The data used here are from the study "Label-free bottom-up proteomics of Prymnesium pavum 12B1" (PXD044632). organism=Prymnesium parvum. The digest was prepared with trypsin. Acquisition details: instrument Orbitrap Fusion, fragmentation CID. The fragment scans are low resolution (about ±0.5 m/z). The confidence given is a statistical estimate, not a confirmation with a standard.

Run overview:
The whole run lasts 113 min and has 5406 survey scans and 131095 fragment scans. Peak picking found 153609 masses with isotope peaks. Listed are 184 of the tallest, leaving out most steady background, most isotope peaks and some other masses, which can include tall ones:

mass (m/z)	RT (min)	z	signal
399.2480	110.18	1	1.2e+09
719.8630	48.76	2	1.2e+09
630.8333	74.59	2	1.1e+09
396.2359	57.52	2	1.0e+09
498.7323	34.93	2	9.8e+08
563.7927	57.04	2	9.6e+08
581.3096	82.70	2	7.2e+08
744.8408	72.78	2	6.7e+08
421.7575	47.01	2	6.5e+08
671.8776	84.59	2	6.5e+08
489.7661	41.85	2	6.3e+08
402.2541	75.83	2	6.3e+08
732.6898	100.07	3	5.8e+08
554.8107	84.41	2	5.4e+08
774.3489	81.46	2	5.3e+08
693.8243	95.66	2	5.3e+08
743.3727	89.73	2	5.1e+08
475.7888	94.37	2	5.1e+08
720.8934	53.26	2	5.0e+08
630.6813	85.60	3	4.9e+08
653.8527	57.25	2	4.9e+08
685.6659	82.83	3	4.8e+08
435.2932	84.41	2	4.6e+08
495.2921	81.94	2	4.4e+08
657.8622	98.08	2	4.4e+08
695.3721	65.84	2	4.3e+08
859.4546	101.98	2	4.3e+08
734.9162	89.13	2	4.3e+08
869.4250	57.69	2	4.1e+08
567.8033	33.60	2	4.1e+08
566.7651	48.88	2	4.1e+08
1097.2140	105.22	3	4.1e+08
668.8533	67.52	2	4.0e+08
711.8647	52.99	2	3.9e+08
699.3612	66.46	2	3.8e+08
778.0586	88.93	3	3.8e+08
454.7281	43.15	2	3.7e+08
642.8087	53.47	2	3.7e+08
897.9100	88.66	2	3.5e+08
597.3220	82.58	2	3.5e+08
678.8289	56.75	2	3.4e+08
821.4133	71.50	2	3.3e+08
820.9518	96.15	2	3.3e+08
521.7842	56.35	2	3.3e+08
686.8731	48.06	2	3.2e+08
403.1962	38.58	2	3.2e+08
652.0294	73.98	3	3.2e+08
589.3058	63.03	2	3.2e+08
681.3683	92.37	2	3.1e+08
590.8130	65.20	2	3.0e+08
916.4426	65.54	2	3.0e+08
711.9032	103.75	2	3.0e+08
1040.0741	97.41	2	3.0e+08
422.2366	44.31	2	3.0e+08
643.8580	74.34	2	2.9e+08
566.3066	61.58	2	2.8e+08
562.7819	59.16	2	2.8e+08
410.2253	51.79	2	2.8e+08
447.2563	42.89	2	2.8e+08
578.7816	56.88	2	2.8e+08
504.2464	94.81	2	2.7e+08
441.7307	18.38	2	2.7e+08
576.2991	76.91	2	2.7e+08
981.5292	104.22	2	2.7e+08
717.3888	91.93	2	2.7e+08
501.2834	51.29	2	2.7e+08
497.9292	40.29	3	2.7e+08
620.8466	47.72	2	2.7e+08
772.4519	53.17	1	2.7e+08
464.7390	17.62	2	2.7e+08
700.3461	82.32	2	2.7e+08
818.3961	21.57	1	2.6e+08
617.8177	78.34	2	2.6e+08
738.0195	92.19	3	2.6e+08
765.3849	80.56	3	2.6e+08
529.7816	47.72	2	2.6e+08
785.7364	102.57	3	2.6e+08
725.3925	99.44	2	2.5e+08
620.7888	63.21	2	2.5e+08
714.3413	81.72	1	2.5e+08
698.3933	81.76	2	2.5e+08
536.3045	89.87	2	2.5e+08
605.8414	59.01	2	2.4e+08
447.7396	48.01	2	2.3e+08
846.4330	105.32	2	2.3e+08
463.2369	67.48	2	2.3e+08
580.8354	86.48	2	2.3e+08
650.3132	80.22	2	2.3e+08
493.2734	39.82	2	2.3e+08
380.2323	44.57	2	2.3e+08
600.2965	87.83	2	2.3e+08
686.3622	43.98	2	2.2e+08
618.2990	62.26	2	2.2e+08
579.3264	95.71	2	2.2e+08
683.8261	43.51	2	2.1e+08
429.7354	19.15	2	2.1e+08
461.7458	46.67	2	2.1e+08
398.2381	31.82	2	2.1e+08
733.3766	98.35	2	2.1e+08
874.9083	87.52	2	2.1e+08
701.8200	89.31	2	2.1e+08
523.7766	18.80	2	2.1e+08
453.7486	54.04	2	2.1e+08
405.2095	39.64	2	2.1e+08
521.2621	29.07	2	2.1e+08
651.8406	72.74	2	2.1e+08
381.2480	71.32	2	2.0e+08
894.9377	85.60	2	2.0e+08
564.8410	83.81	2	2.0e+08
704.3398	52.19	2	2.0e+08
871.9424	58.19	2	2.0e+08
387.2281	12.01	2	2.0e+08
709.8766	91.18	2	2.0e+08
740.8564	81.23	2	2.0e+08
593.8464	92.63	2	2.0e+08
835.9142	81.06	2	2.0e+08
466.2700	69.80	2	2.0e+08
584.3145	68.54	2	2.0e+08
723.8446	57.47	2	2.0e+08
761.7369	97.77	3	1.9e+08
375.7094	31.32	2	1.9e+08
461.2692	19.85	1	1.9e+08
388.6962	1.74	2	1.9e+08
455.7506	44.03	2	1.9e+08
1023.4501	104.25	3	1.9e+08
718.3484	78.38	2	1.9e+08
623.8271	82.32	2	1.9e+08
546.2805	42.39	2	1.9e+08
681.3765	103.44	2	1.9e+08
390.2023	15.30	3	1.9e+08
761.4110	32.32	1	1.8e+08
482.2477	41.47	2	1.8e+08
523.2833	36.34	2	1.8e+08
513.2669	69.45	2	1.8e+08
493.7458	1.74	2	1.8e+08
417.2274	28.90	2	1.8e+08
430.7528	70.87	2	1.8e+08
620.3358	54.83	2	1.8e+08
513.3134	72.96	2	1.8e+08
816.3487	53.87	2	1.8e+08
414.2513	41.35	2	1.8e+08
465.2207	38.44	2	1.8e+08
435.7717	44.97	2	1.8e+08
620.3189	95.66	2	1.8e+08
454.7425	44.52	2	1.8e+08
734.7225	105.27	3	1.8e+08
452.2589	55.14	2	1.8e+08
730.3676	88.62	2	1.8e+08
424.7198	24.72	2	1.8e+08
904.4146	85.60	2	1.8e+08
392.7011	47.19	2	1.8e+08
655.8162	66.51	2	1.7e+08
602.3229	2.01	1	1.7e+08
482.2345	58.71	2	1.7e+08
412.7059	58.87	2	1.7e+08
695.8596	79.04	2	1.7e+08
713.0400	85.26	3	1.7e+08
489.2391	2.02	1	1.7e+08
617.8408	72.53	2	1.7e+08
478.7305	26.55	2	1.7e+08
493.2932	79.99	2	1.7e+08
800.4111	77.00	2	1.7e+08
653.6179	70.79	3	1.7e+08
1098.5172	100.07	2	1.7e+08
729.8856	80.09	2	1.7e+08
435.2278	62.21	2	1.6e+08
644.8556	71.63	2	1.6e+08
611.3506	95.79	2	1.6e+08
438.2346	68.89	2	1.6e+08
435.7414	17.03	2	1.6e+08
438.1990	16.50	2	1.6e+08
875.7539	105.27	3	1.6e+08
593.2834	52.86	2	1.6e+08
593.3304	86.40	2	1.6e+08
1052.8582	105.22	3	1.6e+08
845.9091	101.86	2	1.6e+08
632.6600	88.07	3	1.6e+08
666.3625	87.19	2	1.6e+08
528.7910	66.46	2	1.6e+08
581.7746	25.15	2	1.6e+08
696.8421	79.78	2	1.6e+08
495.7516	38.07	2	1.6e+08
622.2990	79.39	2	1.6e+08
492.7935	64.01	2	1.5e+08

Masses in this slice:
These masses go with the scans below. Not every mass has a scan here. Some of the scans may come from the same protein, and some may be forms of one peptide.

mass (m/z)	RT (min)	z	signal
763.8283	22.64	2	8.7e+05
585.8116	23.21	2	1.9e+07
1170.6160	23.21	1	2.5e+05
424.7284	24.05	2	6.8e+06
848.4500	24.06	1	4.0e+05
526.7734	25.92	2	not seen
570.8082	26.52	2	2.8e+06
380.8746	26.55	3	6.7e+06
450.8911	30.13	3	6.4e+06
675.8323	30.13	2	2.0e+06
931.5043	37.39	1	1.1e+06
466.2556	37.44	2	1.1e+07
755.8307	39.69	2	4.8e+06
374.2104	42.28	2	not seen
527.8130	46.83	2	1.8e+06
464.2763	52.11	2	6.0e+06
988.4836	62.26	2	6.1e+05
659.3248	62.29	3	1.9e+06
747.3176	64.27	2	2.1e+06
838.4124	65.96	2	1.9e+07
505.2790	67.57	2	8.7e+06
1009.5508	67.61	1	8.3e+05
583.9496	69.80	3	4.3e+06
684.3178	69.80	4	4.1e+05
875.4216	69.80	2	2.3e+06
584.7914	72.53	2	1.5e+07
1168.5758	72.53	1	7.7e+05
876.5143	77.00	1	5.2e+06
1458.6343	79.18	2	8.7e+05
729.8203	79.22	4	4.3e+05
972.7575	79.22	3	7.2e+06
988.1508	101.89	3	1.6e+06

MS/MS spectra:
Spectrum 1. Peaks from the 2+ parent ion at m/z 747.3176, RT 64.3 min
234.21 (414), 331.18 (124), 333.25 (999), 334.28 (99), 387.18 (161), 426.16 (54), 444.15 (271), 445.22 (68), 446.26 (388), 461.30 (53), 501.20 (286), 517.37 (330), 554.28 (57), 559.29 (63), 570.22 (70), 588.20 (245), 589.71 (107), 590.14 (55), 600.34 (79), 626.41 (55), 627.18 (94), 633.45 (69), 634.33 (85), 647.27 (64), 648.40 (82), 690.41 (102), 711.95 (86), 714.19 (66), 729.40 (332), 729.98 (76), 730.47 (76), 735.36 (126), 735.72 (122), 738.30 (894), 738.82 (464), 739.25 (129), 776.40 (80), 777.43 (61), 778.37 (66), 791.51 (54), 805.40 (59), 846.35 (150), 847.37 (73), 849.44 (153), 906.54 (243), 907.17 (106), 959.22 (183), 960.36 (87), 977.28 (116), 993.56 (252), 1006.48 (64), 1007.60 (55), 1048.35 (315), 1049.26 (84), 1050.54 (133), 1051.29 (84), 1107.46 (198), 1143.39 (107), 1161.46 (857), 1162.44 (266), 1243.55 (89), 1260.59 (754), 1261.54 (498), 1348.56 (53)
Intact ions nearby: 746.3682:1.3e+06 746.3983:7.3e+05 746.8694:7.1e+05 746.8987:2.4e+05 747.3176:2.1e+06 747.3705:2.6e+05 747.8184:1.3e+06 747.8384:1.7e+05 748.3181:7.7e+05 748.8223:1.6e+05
Fragment annotation: 234.21: y2 +SK, 333.25: y3 +V, 446.26: y4 +I, 517.37: y5 +A, 648.40: y6 +M, 735.36: y7 +S, 849.44: y8 +N, 906.54: y9 +G, 993.56: y10 +S, 1050.54: y11 +G, 1107.46: y12 +G, 554.28: y12(2+), 647.27: y14(2+) +DA, 387.18: b4, 444.15: b5 +G, 501.20: b6 +G, 588.20: b7 +S, 846.35: b10 +GNS, 977.28: b11 +M, 1048.35: b12 +A, 1161.46: b13 +I, 1260.59: b14 +V, 426.16: b5-H2O, 570.22: b7-H2O, 627.18: b8-H2O, 1143.39: b13-H2O, 1243.55: b14-NH3, 738.30: prec-H2O(2+), 445.22: b5 isotope, 847.37: b10 isotope, 1049.26: b12 isotope, 1162.44: b13 isotope, 1261.54: b14 isotope
Sequence: C[+39.9949]GDAGGSGNSMAIVSK, favoured, 70%

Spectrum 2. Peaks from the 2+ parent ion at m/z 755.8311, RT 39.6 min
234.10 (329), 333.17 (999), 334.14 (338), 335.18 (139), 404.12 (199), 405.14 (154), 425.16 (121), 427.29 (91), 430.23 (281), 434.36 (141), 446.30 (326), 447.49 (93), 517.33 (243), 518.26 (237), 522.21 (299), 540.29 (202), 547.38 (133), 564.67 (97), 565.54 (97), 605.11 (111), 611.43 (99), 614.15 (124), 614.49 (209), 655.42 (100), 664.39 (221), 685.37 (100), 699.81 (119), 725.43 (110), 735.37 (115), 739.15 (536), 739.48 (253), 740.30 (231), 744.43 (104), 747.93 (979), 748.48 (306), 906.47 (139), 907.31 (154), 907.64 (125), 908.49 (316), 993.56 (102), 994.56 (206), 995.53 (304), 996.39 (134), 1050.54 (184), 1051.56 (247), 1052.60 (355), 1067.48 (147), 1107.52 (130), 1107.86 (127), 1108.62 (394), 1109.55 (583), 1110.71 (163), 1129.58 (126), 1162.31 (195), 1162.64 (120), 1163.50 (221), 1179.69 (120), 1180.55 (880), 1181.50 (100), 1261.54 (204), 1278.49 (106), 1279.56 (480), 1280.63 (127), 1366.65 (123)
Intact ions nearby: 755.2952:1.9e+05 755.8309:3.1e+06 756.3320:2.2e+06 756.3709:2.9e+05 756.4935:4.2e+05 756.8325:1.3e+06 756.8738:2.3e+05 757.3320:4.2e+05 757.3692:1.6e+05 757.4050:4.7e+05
Fragment annotation: 234.10: y2 +SK, 333.17: y3 +V, 446.30: y4 +I, 517.33: y5 +A, 735.37: y7 +SM, 425.16: y8(2+) +N, 906.47: y9 +G, 993.56: y10 +S, 1050.54: y11 +G, 1107.52: y12 +G, 404.12: b4, 605.11: b7 +GGS, 447.49: y4 isotope
Sequence: C[+57.0215]GDAGGSGNSMAIVSK, secure, 99%

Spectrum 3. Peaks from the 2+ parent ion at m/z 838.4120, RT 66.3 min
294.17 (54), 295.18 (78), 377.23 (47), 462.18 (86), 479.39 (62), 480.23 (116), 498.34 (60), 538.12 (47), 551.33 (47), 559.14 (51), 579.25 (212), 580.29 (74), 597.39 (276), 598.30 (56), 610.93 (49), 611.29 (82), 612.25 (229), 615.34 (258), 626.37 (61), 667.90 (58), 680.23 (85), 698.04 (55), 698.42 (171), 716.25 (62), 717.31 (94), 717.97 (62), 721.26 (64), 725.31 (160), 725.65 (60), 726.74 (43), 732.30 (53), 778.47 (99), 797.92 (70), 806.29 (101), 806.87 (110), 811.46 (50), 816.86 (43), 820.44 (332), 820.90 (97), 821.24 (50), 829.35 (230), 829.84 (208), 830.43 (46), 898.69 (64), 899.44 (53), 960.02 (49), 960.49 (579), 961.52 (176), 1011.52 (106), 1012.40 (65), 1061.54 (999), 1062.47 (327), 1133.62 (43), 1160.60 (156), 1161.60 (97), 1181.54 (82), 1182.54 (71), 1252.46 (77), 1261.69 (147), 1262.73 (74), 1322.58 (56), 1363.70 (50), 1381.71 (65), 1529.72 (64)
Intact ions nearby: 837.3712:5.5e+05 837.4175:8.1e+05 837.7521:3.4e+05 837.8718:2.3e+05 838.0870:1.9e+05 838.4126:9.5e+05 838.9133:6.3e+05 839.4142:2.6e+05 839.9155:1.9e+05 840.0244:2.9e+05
Fragment annotation: 377.23: y3 +TEK, 960.49: y8, 1061.54: y9 +T, 1160.60: y10 +V, 1261.69: y11 +T, 717.31: y13(2+) +AT, 615.34: b6, 1529.72: b14, 498.34: b5-H2O, 597.39: b6-H2O, 698.42: b7-H2O, 829.35: prec-H2O(2+), 961.52: y8 isotope, 1062.47: y9 isotope, 1161.60: y10 isotope, 1262.73: y11 isotope
Sequence: EIATTVTPDEELTEK, secure, 99%

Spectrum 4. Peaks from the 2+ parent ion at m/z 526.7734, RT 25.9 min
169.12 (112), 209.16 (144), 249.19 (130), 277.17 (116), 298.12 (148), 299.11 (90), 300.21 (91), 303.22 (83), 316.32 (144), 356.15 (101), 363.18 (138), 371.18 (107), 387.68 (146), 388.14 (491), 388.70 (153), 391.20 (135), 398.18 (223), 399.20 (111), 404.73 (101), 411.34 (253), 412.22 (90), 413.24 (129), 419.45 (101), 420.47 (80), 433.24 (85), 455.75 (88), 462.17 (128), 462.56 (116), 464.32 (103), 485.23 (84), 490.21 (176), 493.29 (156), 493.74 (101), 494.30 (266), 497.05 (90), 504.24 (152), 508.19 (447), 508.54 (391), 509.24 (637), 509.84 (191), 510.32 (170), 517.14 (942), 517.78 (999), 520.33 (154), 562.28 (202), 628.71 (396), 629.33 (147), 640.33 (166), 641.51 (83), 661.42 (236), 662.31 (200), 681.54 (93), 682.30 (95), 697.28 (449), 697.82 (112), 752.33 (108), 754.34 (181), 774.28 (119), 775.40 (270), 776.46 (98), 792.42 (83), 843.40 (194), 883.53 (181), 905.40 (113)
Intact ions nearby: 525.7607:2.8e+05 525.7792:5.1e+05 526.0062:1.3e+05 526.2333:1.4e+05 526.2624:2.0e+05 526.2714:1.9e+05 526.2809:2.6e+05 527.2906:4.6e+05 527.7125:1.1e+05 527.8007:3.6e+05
Fragment annotation: 391.20: y3 +LMK, 277.17: b2 +EF, 775.40: b7, 249.19: a2, 462.17: y4 or y8(2+), 517.78: prec-H2O(2+)
Sequence: EFTVNALMK, probable, 85%

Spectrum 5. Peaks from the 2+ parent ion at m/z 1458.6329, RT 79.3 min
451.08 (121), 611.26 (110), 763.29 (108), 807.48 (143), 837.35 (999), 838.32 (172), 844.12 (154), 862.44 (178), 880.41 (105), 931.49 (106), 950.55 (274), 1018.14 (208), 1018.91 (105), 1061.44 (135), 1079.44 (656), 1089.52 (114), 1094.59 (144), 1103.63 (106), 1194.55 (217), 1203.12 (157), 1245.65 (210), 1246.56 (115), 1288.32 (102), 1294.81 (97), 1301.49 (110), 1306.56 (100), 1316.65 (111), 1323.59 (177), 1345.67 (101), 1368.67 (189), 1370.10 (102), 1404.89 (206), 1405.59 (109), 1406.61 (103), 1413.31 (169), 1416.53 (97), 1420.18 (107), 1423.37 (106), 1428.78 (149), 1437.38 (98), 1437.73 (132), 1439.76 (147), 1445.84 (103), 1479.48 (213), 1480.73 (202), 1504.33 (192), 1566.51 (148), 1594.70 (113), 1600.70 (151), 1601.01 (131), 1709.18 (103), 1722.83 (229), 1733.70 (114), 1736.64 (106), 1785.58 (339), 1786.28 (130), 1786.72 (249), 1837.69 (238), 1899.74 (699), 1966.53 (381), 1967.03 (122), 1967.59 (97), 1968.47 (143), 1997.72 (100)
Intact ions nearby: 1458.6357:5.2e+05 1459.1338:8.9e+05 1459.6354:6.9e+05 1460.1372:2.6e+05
Fragment annotation: 451.08: y3 +FER, 611.26: y4 +C[+57.0215], 837.35: y6 +PE, 1079.44: y8 +EL, 1194.55: y9 +D, 1323.59: y10 +E, 1437.73: y11 +N, 1600.70: y12 +Y, 1785.58: y14 +NA, 1899.74: y15 +N, 1301.49: y21(2+), 880.41: b9, 1245.65: b12 +HNN, 1316.65: b13 +A, 1722.83: b16 +YNE, 1837.69: b17 +D, 1966.53: b18 +E, 1061.44: y8-H2O, 1306.56: y10-NH3, 763.29: b8-H2O, 862.44: b9-H2O, 1103.63: a11, 950.55: y7 or y15(2+), 838.32: y6 isotope, 1246.56: b12 isotope
Sequence: VAGSTTTYVHNNAYNEDELPEC[+57.0215]FER, secure, 99%

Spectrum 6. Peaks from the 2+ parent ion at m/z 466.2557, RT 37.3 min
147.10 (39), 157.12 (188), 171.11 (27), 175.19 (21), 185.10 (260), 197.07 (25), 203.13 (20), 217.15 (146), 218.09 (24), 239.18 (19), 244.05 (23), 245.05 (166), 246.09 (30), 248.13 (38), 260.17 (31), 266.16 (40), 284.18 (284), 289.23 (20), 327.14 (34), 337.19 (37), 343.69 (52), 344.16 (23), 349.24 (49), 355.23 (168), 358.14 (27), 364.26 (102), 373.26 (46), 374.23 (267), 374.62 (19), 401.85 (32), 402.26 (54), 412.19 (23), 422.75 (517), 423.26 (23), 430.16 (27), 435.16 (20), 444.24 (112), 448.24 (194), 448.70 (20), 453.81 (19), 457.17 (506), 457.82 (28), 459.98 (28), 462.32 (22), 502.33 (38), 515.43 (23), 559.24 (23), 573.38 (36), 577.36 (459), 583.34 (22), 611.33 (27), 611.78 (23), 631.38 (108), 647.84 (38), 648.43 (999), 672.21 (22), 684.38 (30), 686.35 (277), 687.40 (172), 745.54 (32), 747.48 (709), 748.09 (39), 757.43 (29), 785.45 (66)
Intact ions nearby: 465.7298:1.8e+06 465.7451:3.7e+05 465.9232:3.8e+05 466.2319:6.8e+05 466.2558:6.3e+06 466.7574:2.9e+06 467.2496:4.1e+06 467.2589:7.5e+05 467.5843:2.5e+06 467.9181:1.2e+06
Fragment annotation: 147.10: y1 +K, 248.13: y2 +T, 349.24: y3 +T, 462.32: y4 +L, 577.36: y5 +D, 289.23: y5(2+), 648.43: y6 +A, 747.48: y7 +V, 374.23: y7(2+), 422.75: y8(2+) +P, 185.10: b2 +SP, 284.18: b3 +V, 355.23: b4 +A, 583.34: b6 +DL, 684.38: b7 +T, 785.45: b8 +T, 444.24: y4-H2O, 559.24: y5-H2O, 631.38: y6-NH3, 266.16: b3-H2O, 337.19: b4-H2O, 157.12: a2, 757.43: a8, 457.17: prec-H2O(2+)
Sequence: SPVADLTTK, secure, 99%

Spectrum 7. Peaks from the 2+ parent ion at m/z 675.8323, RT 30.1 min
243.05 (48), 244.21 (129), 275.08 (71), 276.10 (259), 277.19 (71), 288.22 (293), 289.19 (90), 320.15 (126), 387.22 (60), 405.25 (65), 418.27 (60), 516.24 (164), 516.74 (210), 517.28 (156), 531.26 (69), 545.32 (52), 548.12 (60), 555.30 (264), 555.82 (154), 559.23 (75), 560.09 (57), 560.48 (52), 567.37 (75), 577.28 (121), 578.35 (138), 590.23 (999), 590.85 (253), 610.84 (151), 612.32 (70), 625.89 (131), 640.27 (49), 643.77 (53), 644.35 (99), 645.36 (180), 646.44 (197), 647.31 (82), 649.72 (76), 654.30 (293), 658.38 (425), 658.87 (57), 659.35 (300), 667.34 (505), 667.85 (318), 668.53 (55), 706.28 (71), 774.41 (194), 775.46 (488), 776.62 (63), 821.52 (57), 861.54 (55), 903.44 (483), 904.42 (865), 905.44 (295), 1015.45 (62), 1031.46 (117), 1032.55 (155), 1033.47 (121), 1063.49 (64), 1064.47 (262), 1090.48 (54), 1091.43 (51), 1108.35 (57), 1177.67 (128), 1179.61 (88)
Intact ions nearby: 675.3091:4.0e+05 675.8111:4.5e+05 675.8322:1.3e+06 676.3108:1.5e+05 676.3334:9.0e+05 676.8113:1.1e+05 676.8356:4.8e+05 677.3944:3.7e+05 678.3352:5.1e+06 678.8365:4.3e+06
Fragment annotation: 288.22: y2 +LR, 531.26: y4 +NE, 645.36: y5 +N, 774.41: y6 +E, 903.44: y7 +E, 1031.46: y8 +K, 516.24: y8(2+), 590.23: y9(2+) +F, 320.15: b3 +TAF, 577.28: b5 +KE, 706.28: b6 +E, 1063.49: b9 +NNE, 559.23: b5-H2O
Sequence: TAFKEENNELR, secure, 99%

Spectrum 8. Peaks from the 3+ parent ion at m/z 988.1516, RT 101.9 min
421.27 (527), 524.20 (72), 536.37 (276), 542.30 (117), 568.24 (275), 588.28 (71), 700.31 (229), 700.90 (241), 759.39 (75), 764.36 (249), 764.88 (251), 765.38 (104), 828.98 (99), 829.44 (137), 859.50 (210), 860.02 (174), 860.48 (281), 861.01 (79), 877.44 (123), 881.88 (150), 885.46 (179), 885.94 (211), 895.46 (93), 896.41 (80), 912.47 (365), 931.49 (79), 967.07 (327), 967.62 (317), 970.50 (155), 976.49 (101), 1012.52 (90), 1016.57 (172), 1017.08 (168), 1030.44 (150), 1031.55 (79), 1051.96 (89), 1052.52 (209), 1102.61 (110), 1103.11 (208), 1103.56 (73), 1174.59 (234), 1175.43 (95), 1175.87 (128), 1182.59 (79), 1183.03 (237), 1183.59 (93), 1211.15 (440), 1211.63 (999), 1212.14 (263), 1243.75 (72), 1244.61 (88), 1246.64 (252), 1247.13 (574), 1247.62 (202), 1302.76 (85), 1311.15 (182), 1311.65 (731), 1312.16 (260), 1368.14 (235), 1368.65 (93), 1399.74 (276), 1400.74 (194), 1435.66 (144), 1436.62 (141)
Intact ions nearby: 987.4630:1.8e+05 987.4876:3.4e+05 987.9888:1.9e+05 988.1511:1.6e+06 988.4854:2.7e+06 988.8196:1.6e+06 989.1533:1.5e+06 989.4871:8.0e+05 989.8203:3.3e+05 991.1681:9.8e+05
Fragment annotation: 877.44: y7, 976.49: y8 +V, 1174.59: y10 +PT, 1302.76: y12 +GA, 1399.74: y13 +P, 700.31: y13(2+), 764.88: y14(2+) +K, 828.98: y15(2+) +E, 885.46: y16(2+) +L, 967.07: y17(2+) +Y, 1016.57: y18(2+) +V, 1052.52: y19(2+) +A, 1102.61: y20(2+) +T, 1183.03: y21(2+) +C[+57.0215], 1211.15: y22(2+) +G, 1246.64: y23(2+) +A, 1311.15: y24(2+) +E, 1368.14: y25(2+) +I, 912.47: y25(3+), 542.30: b5, 759.39: b7 +GC[+57.0215], 860.48: b8 +T, 931.49: b9 +A, 1030.44: b10 +V, 1435.66: b13 +YLE, 524.20: b5-H2O, 1012.52: b10-H2O, 859.50: b16(2+) or y7-H2O, 1031.55: b10 isotope, 1175.43: y10 isotope, 1400.74: y13 isotope, 1436.62: b13 isotope
Sequence: EVIEAGC[+57.0215]TAVYLEKPGAPTVAELEEMR, secure, 99%

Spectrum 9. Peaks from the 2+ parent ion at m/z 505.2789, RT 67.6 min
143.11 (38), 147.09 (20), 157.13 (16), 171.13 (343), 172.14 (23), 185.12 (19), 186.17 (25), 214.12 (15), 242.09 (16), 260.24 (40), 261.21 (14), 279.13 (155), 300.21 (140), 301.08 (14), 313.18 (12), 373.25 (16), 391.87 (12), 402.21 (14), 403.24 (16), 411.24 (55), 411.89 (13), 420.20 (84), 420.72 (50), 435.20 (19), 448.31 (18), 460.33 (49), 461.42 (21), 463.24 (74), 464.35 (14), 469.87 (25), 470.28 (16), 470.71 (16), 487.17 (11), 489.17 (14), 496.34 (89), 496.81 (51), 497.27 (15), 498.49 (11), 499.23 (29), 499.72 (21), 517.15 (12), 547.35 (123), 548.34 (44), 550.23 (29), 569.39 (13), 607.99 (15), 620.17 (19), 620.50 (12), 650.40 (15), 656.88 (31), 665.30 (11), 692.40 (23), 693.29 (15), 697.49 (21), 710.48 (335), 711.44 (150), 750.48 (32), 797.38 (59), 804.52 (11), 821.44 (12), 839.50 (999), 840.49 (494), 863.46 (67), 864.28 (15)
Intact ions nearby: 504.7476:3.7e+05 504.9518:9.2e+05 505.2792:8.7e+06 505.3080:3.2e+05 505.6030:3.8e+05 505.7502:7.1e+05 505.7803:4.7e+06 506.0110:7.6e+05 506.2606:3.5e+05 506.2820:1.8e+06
Fragment annotation: 260.24: y2 +LK, 460.33: y4 +SL, 547.35: y5 +S, 710.48: y6 +Y, 839.50: y7 +E, 420.20: y7(2+), 469.87: y8(2+) +V, 171.13: b2 +AV, 300.21: b3 +E, 463.24: b4 +Y, 550.23: b5 +S, 750.48: b7 +SL, 863.46: b8 +L, 692.40: y6-H2O, 411.24: y7-H2O(2+), 143.11: a2, 496.34: prec-H2O(2+), 464.35: b4 isotope, 548.34: y5 isotope, 711.44: y6 isotope, 840.49: y7 isotope, 864.28: b8 isotope
Sequence: AVEYSSLLK, secure, 99%

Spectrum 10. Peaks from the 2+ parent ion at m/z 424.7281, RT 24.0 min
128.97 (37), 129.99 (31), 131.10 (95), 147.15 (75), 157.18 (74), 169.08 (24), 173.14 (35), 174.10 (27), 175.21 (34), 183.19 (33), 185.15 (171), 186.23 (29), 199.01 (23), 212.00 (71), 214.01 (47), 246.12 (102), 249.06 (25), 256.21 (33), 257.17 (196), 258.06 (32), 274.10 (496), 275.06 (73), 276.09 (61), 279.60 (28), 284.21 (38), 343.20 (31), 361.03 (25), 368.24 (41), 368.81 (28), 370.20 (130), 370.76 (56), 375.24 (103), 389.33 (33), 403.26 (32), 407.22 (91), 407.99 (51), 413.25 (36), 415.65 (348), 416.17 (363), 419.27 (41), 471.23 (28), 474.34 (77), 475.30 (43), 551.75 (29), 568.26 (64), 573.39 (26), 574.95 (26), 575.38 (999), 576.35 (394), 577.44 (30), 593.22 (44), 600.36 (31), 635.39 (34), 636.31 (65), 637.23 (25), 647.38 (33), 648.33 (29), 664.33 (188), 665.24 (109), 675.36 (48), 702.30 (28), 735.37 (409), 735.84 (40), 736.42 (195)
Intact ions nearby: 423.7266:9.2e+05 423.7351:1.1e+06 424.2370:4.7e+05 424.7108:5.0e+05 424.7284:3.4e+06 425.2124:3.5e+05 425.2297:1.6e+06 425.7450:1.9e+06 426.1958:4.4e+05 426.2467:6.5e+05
Fragment annotation: 147.15: y1 +K, 575.38: y5, 735.37: y6 +C[+57.0215], 274.10: b2 +IC[+57.0215], 573.39: b5 +TVV, 702.30: b6 +E, 256.21: b2-H2O, 257.17: b2-NH3, 246.12: a2, 375.24: b3 or y3, 416.17: prec-H2O(2+), 576.35: y5 isotope
Sequence: IC[+57.0215]TVVEK, secure, 99%

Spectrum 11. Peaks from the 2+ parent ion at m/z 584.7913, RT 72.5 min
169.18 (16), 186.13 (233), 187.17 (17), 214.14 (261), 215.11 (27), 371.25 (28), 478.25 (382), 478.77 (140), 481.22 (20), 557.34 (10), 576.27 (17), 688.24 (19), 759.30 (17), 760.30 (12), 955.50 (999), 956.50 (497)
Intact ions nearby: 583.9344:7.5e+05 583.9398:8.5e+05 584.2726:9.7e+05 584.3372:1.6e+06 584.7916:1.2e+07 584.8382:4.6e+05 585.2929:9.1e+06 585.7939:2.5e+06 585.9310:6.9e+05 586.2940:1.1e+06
Fragment annotation: 481.22: y4, 955.50: y8, 478.25: y8(2+), 214.14: b2 +NV, 557.34: b5 +PVF, 371.25: y6-H2O(2+), 186.13: a2, 956.50: y8 isotope
Sequence: NVPVFMGYNK, probable, 90%

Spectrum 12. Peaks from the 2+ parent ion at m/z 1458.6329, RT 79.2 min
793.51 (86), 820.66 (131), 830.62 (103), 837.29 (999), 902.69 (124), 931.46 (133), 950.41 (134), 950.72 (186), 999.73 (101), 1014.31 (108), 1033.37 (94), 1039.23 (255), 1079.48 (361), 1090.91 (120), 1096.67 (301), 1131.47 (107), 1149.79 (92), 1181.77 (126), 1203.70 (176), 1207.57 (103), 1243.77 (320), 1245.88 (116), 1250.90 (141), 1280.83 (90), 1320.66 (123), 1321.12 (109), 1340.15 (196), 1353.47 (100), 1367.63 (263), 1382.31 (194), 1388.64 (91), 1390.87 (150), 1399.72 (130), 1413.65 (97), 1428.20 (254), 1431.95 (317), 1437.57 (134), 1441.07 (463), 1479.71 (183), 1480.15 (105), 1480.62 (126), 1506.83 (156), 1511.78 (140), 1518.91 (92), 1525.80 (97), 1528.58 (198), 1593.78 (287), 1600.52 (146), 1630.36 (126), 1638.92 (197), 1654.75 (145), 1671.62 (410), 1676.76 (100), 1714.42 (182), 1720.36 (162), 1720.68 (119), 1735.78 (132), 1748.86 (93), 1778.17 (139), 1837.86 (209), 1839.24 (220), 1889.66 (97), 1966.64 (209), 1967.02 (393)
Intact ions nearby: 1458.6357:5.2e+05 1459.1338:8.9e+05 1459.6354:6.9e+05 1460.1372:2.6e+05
Same precursor as scan 5 and at about the same time. The peaks in common include that scan's b17, b18, y6, y8, y11 and y12.
Fragment annotation: 837.29: y6, 950.41: y7 +L, 1079.48: y8 +E, 1437.57: y11 +NED, 1600.52: y12 +Y, 1671.62: y13 +A, 1131.47: b11, 1479.71: b14 +NAY, 1593.78: b15 +N, 1837.86: b17 +ED, 1967.02: b18 +E, 1654.75: y13-NH3
Sequence: VAGSTTTYVHNNAYNEDELPEC[+57.0215]FER, probable, 90%

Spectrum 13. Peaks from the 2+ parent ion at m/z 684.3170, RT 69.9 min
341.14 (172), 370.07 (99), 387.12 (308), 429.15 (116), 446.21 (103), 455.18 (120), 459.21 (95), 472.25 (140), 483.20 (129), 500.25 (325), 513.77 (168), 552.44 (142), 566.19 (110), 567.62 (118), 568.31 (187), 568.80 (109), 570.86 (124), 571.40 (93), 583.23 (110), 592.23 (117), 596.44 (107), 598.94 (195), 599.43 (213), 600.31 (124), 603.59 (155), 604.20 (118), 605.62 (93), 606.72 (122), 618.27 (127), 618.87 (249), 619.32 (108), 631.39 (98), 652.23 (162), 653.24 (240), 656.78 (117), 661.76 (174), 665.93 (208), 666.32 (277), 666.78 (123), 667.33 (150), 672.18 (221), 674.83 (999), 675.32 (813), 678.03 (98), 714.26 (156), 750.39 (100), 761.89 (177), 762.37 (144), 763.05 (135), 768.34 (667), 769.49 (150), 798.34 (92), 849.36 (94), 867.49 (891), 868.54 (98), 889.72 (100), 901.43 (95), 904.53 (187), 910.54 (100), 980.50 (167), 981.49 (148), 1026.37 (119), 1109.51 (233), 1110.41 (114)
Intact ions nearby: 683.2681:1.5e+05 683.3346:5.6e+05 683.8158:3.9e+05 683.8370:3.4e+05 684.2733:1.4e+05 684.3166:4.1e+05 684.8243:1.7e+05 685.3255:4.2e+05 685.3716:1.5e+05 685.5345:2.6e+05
Fragment annotation: 653.24: y5, 768.34: y6 +D, 867.49: y7 +V, 980.50: y8 +L, 1109.51: y9 +E, 387.12: b3 +C[+57.0215]PE, 500.25: b4 +L, 714.26: b6 +VD, 849.36: y7-H2O, 472.25: a4, 674.83: prec-H2O(2+), 769.49: y6 isotope, 868.54: y7 isotope, 1110.41: y9 isotope
Sequence: C[+57.0215]PELVDTYVDR as its M+1 isotope, secure, 99%

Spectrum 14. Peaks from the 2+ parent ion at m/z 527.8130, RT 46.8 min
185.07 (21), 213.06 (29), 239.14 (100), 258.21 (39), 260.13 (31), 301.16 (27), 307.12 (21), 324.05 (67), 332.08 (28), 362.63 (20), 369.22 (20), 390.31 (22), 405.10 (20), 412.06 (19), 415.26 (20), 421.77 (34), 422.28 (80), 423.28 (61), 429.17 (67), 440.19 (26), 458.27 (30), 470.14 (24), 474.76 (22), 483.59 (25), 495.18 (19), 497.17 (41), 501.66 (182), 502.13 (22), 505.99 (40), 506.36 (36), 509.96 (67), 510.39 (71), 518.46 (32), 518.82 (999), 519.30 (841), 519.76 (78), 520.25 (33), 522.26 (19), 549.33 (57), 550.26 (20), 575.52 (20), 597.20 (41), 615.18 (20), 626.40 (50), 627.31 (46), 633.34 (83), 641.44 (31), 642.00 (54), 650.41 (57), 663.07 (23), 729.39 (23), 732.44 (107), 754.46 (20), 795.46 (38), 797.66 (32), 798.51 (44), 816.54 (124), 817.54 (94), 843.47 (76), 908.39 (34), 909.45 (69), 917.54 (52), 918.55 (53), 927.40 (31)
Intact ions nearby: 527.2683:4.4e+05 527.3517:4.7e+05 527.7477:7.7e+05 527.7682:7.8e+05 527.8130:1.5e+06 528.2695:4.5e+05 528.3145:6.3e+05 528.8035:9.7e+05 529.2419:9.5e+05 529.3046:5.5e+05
Fragment annotation: 260.13: y2 +LK, 816.54: y8, 917.54: y9 +T, 239.14: b2 +HT, 795.46: b8, 908.39: b9 +L, 798.51: y8-H2O, 522.26: b5-H2O, 518.82: prec-H2O(2+)
Sequence: HTSTLIAALK, favoured, 80%

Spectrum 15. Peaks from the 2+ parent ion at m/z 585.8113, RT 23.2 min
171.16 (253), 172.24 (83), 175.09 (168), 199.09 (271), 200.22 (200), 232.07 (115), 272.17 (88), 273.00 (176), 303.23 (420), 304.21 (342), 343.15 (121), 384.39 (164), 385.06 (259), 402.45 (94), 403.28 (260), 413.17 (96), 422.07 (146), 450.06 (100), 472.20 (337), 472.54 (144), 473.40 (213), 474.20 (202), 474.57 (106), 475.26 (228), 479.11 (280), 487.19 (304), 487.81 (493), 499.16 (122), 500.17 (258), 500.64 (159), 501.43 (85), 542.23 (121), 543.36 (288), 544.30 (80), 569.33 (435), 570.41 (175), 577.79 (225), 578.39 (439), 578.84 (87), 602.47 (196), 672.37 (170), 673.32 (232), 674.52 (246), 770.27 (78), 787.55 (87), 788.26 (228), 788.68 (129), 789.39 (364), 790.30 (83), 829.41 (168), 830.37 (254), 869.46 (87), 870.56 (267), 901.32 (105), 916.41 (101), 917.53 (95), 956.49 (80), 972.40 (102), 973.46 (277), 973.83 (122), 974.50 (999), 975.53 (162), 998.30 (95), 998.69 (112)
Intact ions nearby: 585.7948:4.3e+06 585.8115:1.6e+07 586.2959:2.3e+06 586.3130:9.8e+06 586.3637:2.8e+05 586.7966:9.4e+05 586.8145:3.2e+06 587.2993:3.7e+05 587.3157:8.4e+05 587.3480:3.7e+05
Fragment annotation: 175.09: y1 +R, 303.23: y2 +Q, 402.45: y3 +V, 672.37: y6 +AQA, 787.55: y7 +D, 972.40: y9 +GQ, 487.19: y9(2+), 199.09: b2 +VV, 384.39: b4 +GQ, 499.16: b5 +D, 770.27: y7-NH3, 171.16: a2
Sequence: VVGQDAQAVQR, secure, 99%

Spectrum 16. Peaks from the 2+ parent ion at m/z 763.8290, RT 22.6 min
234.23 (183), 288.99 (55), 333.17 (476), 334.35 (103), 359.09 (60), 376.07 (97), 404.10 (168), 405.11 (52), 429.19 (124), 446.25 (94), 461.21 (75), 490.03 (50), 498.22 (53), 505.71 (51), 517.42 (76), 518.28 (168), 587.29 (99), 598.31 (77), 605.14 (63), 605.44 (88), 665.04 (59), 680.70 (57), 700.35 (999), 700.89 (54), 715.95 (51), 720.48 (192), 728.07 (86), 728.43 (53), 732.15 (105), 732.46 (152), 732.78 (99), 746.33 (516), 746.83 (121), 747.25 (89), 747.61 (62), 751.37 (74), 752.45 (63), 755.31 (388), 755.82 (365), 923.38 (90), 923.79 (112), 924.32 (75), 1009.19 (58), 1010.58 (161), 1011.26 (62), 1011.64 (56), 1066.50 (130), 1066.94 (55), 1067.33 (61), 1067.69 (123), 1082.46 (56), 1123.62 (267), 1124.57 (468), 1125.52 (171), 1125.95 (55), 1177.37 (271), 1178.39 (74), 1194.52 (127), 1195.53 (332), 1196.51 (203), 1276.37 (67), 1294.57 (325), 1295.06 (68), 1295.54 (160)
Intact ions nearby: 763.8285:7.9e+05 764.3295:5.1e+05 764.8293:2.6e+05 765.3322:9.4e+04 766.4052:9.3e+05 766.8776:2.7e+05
Against scan 2, this peptide measures about 16.00 Da heavier. Shared peaks include scan 2's b4, b7, y2, y4 and y5. Shifted by that mass: that scan's y7 to 751.37, y11 to 1066.50, y12 to 1123.62.
Fragment annotation: 234.23: y2 +SK, 446.25: y4 +IV, 517.42: y5 +A, 751.37: y7 +SM[+15.9949], 1066.50: y11, 1123.62: y12 +G, 404.10: b4, 461.21: b5 +G, 518.28: b6 +G, 605.44: b7 +S, 1010.58: b11, 587.29: b7-H2O, 1177.37: b13-NH3, 376.07: a4, 333.17: b3 or y3, 1194.52: b13 or y13, 755.31: prec-H2O(2+), 755.82: prec-NH3(2+), 405.11: b4 isotope, 1178.39: b13-NH3 isotope
Sequence: C[+57.0215]GDAGGSGNSM[+15.9949]AIVSK, secure, 99%

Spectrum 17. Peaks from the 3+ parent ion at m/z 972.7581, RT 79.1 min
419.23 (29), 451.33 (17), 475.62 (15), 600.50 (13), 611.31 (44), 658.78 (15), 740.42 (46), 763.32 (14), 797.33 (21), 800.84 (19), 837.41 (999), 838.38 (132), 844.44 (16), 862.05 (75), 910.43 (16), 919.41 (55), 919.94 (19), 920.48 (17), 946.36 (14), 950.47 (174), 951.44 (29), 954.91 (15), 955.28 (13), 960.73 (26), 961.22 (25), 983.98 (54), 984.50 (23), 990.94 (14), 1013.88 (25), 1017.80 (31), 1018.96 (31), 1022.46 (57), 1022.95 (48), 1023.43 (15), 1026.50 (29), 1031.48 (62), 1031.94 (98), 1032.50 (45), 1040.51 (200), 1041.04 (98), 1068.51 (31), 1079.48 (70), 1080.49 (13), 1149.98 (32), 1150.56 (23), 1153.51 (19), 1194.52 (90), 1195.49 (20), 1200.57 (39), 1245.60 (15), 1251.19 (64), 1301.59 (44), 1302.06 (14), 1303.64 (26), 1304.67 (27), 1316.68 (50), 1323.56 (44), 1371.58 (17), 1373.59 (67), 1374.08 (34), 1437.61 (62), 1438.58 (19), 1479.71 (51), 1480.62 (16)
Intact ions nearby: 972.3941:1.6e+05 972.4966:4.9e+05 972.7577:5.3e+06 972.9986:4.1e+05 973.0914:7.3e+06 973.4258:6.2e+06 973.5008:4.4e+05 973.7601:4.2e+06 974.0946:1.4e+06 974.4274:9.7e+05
The same neutral mass as scan 5, at another charge and at about the same time. Shared peaks include that scan's b13, y4, y6, y8, y9, y10, y11 and y21(2+).
Fragment annotation: 611.31: y4, 837.41: y6 +PE, 419.23: y6(2+), 950.47: y7 +L, 1079.48: y8 +E, 1194.52: y9 +D, 1323.56: y10 +E, 1437.61: y11 +N, 1018.96: y16(2+), 1068.51: y17(2+) +V, 1149.98: y18(2+) +Y, 1200.57: y19(2+) +T, 1251.19: y20(2+) +T, 1301.59: y21(2+) +T, 1373.59: y23(2+) +GS, 1245.60: b12, 1316.68: b13 +A, 1479.71: b14 +Y, 797.33: b15(2+) +N, 919.41: b17(2+) +ED, 983.98: b18(2+) +E, 1040.51: b19(2+) +L, 1031.48: b19-H2O(2+), 838.38: y6 isotope, 951.44: y7 isotope, 1080.49: y8 isotope, 1195.49: y9 isotope, 1438.58: y11 isotope, 1480.62: b14 isotope
Sequence: VAGSTTTYVHNNAYNEDELPEC[+57.0215]FER, secure, 99%

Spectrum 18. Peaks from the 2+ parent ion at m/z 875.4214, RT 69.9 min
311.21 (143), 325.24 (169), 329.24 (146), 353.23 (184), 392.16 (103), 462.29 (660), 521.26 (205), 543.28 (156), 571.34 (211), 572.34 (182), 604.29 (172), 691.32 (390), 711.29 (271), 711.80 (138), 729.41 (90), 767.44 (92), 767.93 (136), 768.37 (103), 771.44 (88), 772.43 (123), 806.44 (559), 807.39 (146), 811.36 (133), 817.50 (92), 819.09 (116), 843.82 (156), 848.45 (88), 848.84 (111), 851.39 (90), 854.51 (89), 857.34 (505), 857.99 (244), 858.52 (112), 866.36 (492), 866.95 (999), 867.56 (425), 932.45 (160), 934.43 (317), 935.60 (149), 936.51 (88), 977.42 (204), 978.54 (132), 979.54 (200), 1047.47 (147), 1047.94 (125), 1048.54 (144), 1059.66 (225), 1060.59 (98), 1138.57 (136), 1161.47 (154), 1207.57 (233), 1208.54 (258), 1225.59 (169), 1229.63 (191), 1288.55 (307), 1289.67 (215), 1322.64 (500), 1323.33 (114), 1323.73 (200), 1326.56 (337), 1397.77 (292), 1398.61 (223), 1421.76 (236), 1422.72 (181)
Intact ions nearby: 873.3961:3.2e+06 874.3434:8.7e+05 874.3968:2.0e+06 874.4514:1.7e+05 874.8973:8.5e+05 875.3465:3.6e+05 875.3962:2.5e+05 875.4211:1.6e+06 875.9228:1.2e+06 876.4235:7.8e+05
Fragment annotation: 462.29: y4, 691.32: y6 +ND, 806.44: y7 +D, 934.43: y8 +K, 1047.47: y9 +L, 1207.57: y10 +C[+57.0215], 604.29: y10(2+), 1322.64: y11 +D, 1421.76: y12 +V, 767.93: y13(2+) +I, 329.24: b3 +NTI, 543.28: b5 +VD, 1059.66: b9, 1288.55: b11 +ND, 311.21: b3-H2O, 866.36: prec-H2O(2+), 807.39: y7 isotope, 935.60: y8 isotope, 1060.59: b9 isotope, 1289.67: b11 isotope, 1422.72: y12 isotope
Sequence: NTIVDC[+57.0215]LKDNDSSIR, secure, 99%

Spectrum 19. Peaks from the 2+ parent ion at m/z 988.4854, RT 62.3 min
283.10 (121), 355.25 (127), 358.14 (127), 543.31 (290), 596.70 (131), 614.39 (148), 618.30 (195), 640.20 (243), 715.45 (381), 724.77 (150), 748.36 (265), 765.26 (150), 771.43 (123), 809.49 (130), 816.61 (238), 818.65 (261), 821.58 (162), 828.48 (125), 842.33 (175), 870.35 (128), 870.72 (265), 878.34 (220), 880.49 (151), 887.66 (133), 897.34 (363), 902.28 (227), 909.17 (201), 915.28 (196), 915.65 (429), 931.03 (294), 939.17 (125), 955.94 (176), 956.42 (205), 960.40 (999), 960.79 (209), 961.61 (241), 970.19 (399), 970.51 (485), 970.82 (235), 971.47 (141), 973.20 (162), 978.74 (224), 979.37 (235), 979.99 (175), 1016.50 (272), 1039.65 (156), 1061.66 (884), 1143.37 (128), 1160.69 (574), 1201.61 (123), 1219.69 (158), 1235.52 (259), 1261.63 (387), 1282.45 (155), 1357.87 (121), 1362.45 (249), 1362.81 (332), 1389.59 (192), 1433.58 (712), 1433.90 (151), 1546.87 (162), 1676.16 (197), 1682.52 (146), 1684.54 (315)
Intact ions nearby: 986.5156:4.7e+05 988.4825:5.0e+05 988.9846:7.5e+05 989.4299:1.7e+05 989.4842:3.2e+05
Against scan 3, this peptide measures about 300.15 Da heavier. Shared peaks include scan 3's y8, y9, y10 and y11.
Fragment annotation: 748.36: y6, 960.40: y8 +PD, 1061.66: y9 +T, 1160.69: y10 +V, 1261.63: y11 +T, 1362.81: y12 +T, 1433.58: y13 +A, 1546.87: y14 +I, 931.03: y17(2+) +GKE, 543.31: b5, 614.39: b6 +A, 715.45: b7 +T, 816.61: b8 +T, 1016.50: b10 +VT, 1357.87: b13 +PDE, 283.10: b3-H2O, 915.65: b9 or b17(2+), 979.37: prec-H2O(2+)
Sequence: DGKEIATTVTPDEELTEK, secure, 99%

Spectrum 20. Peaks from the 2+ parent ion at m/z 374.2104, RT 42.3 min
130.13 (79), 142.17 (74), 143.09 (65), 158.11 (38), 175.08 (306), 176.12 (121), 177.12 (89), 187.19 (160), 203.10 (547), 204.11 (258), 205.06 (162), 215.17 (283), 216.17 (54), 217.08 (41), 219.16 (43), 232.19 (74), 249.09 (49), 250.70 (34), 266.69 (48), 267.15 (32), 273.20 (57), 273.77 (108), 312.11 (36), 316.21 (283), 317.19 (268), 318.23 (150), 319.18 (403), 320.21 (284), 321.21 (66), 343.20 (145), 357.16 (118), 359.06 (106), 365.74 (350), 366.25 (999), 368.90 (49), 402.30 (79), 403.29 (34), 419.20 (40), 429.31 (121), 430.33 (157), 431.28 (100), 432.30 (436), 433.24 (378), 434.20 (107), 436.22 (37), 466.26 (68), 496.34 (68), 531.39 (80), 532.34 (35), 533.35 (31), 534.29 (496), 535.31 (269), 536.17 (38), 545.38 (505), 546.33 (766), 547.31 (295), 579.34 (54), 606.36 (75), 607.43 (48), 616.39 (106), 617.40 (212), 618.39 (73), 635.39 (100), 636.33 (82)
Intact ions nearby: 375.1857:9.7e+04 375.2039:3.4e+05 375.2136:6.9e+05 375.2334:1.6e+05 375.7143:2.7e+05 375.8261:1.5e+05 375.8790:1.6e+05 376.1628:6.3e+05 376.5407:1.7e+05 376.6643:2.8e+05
Fragment annotation: 232.19: y2 +GR, 319.18: y3 +S, 432.30: y4 +I, 545.38: y5 +L, 273.20: y5(2+), 616.39: y6 +A, 203.10: b2 +MA, 316.21: b3 +L, 429.31: b4 +I, 158.11: y1-NH3, 215.17: y2-NH3, 175.08: a2 or y1
Sequence: MALISGR, secure, 99%

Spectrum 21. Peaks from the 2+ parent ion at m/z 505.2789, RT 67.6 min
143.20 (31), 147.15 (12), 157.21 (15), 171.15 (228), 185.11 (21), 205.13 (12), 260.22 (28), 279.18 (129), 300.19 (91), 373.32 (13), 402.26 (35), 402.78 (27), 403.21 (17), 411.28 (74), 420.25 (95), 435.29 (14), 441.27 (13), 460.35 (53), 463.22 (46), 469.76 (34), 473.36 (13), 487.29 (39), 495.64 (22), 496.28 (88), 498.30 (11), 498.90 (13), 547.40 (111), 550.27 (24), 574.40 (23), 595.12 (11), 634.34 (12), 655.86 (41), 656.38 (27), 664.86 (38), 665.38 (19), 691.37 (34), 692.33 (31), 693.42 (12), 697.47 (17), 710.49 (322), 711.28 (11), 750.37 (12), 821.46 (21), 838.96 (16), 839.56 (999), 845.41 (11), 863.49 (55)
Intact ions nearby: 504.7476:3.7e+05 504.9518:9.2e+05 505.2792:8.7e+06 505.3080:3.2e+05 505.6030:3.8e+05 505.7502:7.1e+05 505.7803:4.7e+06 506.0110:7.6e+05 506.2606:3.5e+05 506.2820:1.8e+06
Same precursor as scan 9 and at about the same time. Shared peaks include scan 9's b8, y2, y4, y5, y6, y7, y7(2+) and y8(2+).
Fragment annotation: 147.15: y1 +K, 260.22: y2 +L, 373.32: y3 +L, 460.35: y4 +S, 547.40: y5 +S, 710.49: y6 +Y, 839.56: y7 +E, 420.25: y7(2+), 469.76: y8(2+) +V, 171.15: b2 +AV, 300.19: b3 +E, 463.22: b4 +Y, 550.27: b5 +S, 750.37: b7 +SL, 863.49: b8 +L, 821.46: y7-H2O, 411.28: y7-H2O(2+), 143.20: a2, 496.28: prec-H2O(2+)
Sequence: AVEYSSLLK, secure, 99%

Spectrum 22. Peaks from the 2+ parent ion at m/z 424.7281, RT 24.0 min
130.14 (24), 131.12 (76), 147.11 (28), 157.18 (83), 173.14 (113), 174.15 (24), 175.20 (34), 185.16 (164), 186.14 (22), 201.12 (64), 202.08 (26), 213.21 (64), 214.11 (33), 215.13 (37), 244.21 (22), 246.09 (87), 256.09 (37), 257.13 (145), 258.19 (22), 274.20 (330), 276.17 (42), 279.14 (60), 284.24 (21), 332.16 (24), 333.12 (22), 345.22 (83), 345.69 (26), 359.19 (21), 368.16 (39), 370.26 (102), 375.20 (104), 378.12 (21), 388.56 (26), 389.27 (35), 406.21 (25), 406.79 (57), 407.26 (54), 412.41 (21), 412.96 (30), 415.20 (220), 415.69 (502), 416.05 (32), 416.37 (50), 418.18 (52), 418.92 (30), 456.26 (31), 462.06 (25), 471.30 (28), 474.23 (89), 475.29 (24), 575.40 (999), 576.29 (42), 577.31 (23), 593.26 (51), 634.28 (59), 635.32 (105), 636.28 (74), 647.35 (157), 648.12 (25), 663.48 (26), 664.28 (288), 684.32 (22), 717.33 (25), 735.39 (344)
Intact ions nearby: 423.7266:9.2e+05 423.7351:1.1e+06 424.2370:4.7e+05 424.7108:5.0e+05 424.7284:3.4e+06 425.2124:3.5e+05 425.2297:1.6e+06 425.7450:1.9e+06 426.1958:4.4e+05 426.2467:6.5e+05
Same precursor as scan 10 and at about the same time. Shared peaks include that scan's b2, y1, y5 and y6.
Fragment annotation: 147.11: y1 +K, 276.17: y2 +E, 575.40: y5 +TVV, 735.39: y6 +C[+57.0215], 274.20: b2 +IC[+57.0215], 130.14: y1-NH3, 717.33: y6-H2O, 256.09: b2-H2O, 257.13: b2-NH3, 684.32: b6-H2O, 246.09: a2, 375.20: b3 or y3, 474.23: b4 or y4, 415.69: prec-H2O(2+), 576.29: y5 isotope
Sequence: IC[+57.0215]TVVEK, secure, 99%

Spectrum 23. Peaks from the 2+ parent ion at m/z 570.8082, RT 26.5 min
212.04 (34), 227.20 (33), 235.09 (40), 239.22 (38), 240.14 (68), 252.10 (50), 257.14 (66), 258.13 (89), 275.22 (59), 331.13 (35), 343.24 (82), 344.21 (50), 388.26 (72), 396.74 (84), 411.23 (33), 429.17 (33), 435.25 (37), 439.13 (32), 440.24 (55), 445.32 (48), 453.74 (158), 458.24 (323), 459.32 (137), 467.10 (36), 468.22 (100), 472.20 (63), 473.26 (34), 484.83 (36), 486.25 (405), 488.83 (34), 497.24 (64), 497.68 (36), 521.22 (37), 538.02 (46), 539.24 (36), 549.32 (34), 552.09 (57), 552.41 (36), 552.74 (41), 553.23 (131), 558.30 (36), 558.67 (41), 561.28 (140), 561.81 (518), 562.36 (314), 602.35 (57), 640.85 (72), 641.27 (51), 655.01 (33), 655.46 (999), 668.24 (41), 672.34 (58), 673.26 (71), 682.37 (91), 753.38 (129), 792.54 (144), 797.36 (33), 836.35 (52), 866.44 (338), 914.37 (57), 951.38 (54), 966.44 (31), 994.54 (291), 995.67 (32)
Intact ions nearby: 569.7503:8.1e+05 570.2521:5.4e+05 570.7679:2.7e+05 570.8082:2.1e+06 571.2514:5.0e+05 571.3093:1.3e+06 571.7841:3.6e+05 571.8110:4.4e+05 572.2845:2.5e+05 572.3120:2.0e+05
Fragment annotation: 275.22: y2 +QK, 388.26: y3 +I, 459.32: y4 +A, 558.30: y5 +V, 655.46: y6 +P, 792.54: y7 +H, 396.74: y7(2+), 453.74: y8(2+) +N, 235.09: b2 +FS, 486.25: b4 +NH, 682.37: b6 +PV, 753.38: b7 +A, 866.44: b8 +I, 994.54: b9 +Q, 257.14: y2-H2O, 258.13: y2-NH3, 331.13: b3-H2O, 468.22: b4-H2O, 458.24: a4, 561.81: prec-H2O(2+), 995.67: b9 isotope
Sequence: FSNHPVAIQK, secure, 99%

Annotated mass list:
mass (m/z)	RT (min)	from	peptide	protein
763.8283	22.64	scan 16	C[+57.0215]GDAGGSGNSM[+15.9949]AIVSK	Gfo/Idh/MocA-like oxidoreductase N-terminal domain-containing protein (A0AB34K8N8)
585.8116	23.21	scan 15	VVGQDAQAVQR	AP-1 complex subunit gamma (A0AB34K4Y2)
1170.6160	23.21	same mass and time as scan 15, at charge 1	VVGQDAQAVQR	AP-1 complex subunit gamma (A0AB34K4Y2)
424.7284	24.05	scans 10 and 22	IC[+57.0215]TVVEK	AP-1 complex subunit gamma (A0AB34K4Y2)
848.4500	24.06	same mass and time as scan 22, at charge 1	IC[+57.0215]TVVEK	AP-1 complex subunit gamma (A0AB34K4Y2)
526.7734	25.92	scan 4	EFTVNALMK	AP-1 complex subunit gamma (A0AB34K4Y2)
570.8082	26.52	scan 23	FSNHPVAIQK	AP-1 complex subunit gamma (A0AB34K4Y2)
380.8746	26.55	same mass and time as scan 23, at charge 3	FSNHPVAIQK	AP-1 complex subunit gamma (A0AB34K4Y2)
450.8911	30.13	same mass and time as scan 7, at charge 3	TAFKEENNELR	AP-1 complex subunit gamma (A0AB34K4Y2)
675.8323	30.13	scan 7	TAFKEENNELR	AP-1 complex subunit gamma (A0AB34K4Y2)
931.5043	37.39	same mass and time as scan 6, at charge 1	SPVADLTTK	AP-1 complex subunit gamma (A0AB34K4Y2)
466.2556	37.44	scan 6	SPVADLTTK	AP-1 complex subunit gamma (A0AB34K4Y2)
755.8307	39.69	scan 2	C[+57.0215]GDAGGSGNSMAIVSK	Gfo/Idh/MocA-like oxidoreductase N-terminal domain-containing protein (A0AB34K8N8)
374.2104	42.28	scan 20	MALISGR	Gfo/Idh/MocA-like oxidoreductase N-terminal domain-containing protein (A0AB34K8N8)
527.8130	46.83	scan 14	HTSTLIAALK (uncertain)	AP-1 complex subunit gamma (A0AB34K4Y2), if the peptide is right
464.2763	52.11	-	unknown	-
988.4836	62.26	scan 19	DGKEIATTVTPDEELTEK	Gfo/Idh/MocA-like oxidoreductase N-terminal domain-containing protein (A0AB34K8N8)
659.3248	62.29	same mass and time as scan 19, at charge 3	DGKEIATTVTPDEELTEK	Gfo/Idh/MocA-like oxidoreductase N-terminal domain-containing protein (A0AB34K8N8)
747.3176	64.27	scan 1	C[+39.9949]GDAGGSGNSMAIVSK (uncertain)	Gfo/Idh/MocA-like oxidoreductase N-terminal domain-containing protein (A0AB34K8N8), if the peptide is right
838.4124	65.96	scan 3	EIATTVTPDEELTEK	Gfo/Idh/MocA-like oxidoreductase N-terminal domain-containing protein (A0AB34K8N8)
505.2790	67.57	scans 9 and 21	AVEYSSLLK	AP-1 complex subunit gamma (A0AB34K4Y2)
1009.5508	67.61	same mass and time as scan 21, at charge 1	AVEYSSLLK	AP-1 complex subunit gamma (A0AB34K4Y2)
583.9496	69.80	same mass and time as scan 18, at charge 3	NTIVDC[+57.0215]LKDNDSSIR	AP-1 complex subunit gamma (A0AB34K4Y2)
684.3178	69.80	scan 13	C[+57.0215]PELVDTYVDR as its M+1 isotope	AP-1 complex subunit gamma (A0AB34K4Y2)
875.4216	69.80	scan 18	NTIVDC[+57.0215]LKDNDSSIR	AP-1 complex subunit gamma (A0AB34K4Y2)
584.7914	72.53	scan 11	NVPVFMGYNK	Gfo/Idh/MocA-like oxidoreductase N-terminal domain-containing protein (A0AB34K8N8)
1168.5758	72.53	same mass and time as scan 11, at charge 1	NVPVFMGYNK	Gfo/Idh/MocA-like oxidoreductase N-terminal domain-containing protein (A0AB34K8N8)
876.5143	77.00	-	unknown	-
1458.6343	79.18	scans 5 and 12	VAGSTTTYVHNNAYNEDELPEC[+57.0215]FER	Gfo/Idh/MocA-like oxidoreductase N-terminal domain-containing protein (A0AB34K8N8)
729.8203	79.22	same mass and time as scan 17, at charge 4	VAGSTTTYVHNNAYNEDELPEC[+57.0215]FER	Gfo/Idh/MocA-like oxidoreductase N-terminal domain-containing protein (A0AB34K8N8)
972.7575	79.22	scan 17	VAGSTTTYVHNNAYNEDELPEC[+57.0215]FER	Gfo/Idh/MocA-like oxidoreductase N-terminal domain-containing protein (A0AB34K8N8)
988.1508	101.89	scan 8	EVIEAGC[+57.0215]TAVYLEKPGAPTVAELEEMR	Gfo/Idh/MocA-like oxidoreductase N-terminal domain-containing protein (A0AB34K8N8)

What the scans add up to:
- Scans 2, 3, 5, 8, 11, 12, 16, 17, 19 and 20: 7 peptides of Gfo/Idh/MocA-like oxidoreductase N-terminal domain-containing protein (AB1Y20_000186, A0AB34K8N8). These scans cover residues 123-129, 139-165, 172-181, 197-221 and 297-330 of its 399 residues. Scan 1 may belong here too.
- Scans 4, 6, 7, 9, 10, 13, 15, 18, 21, 22 and 23: 9 peptides of AP-1 complex subunit gamma (AB1Y20_000295, A0AB34K4Y2). These scans cover residues 34-44, 166-176, 333-343, 346-360, 402-408, 513-530, 535-544 and 564-572 of its 823 residues. Scan 14 may belong here too.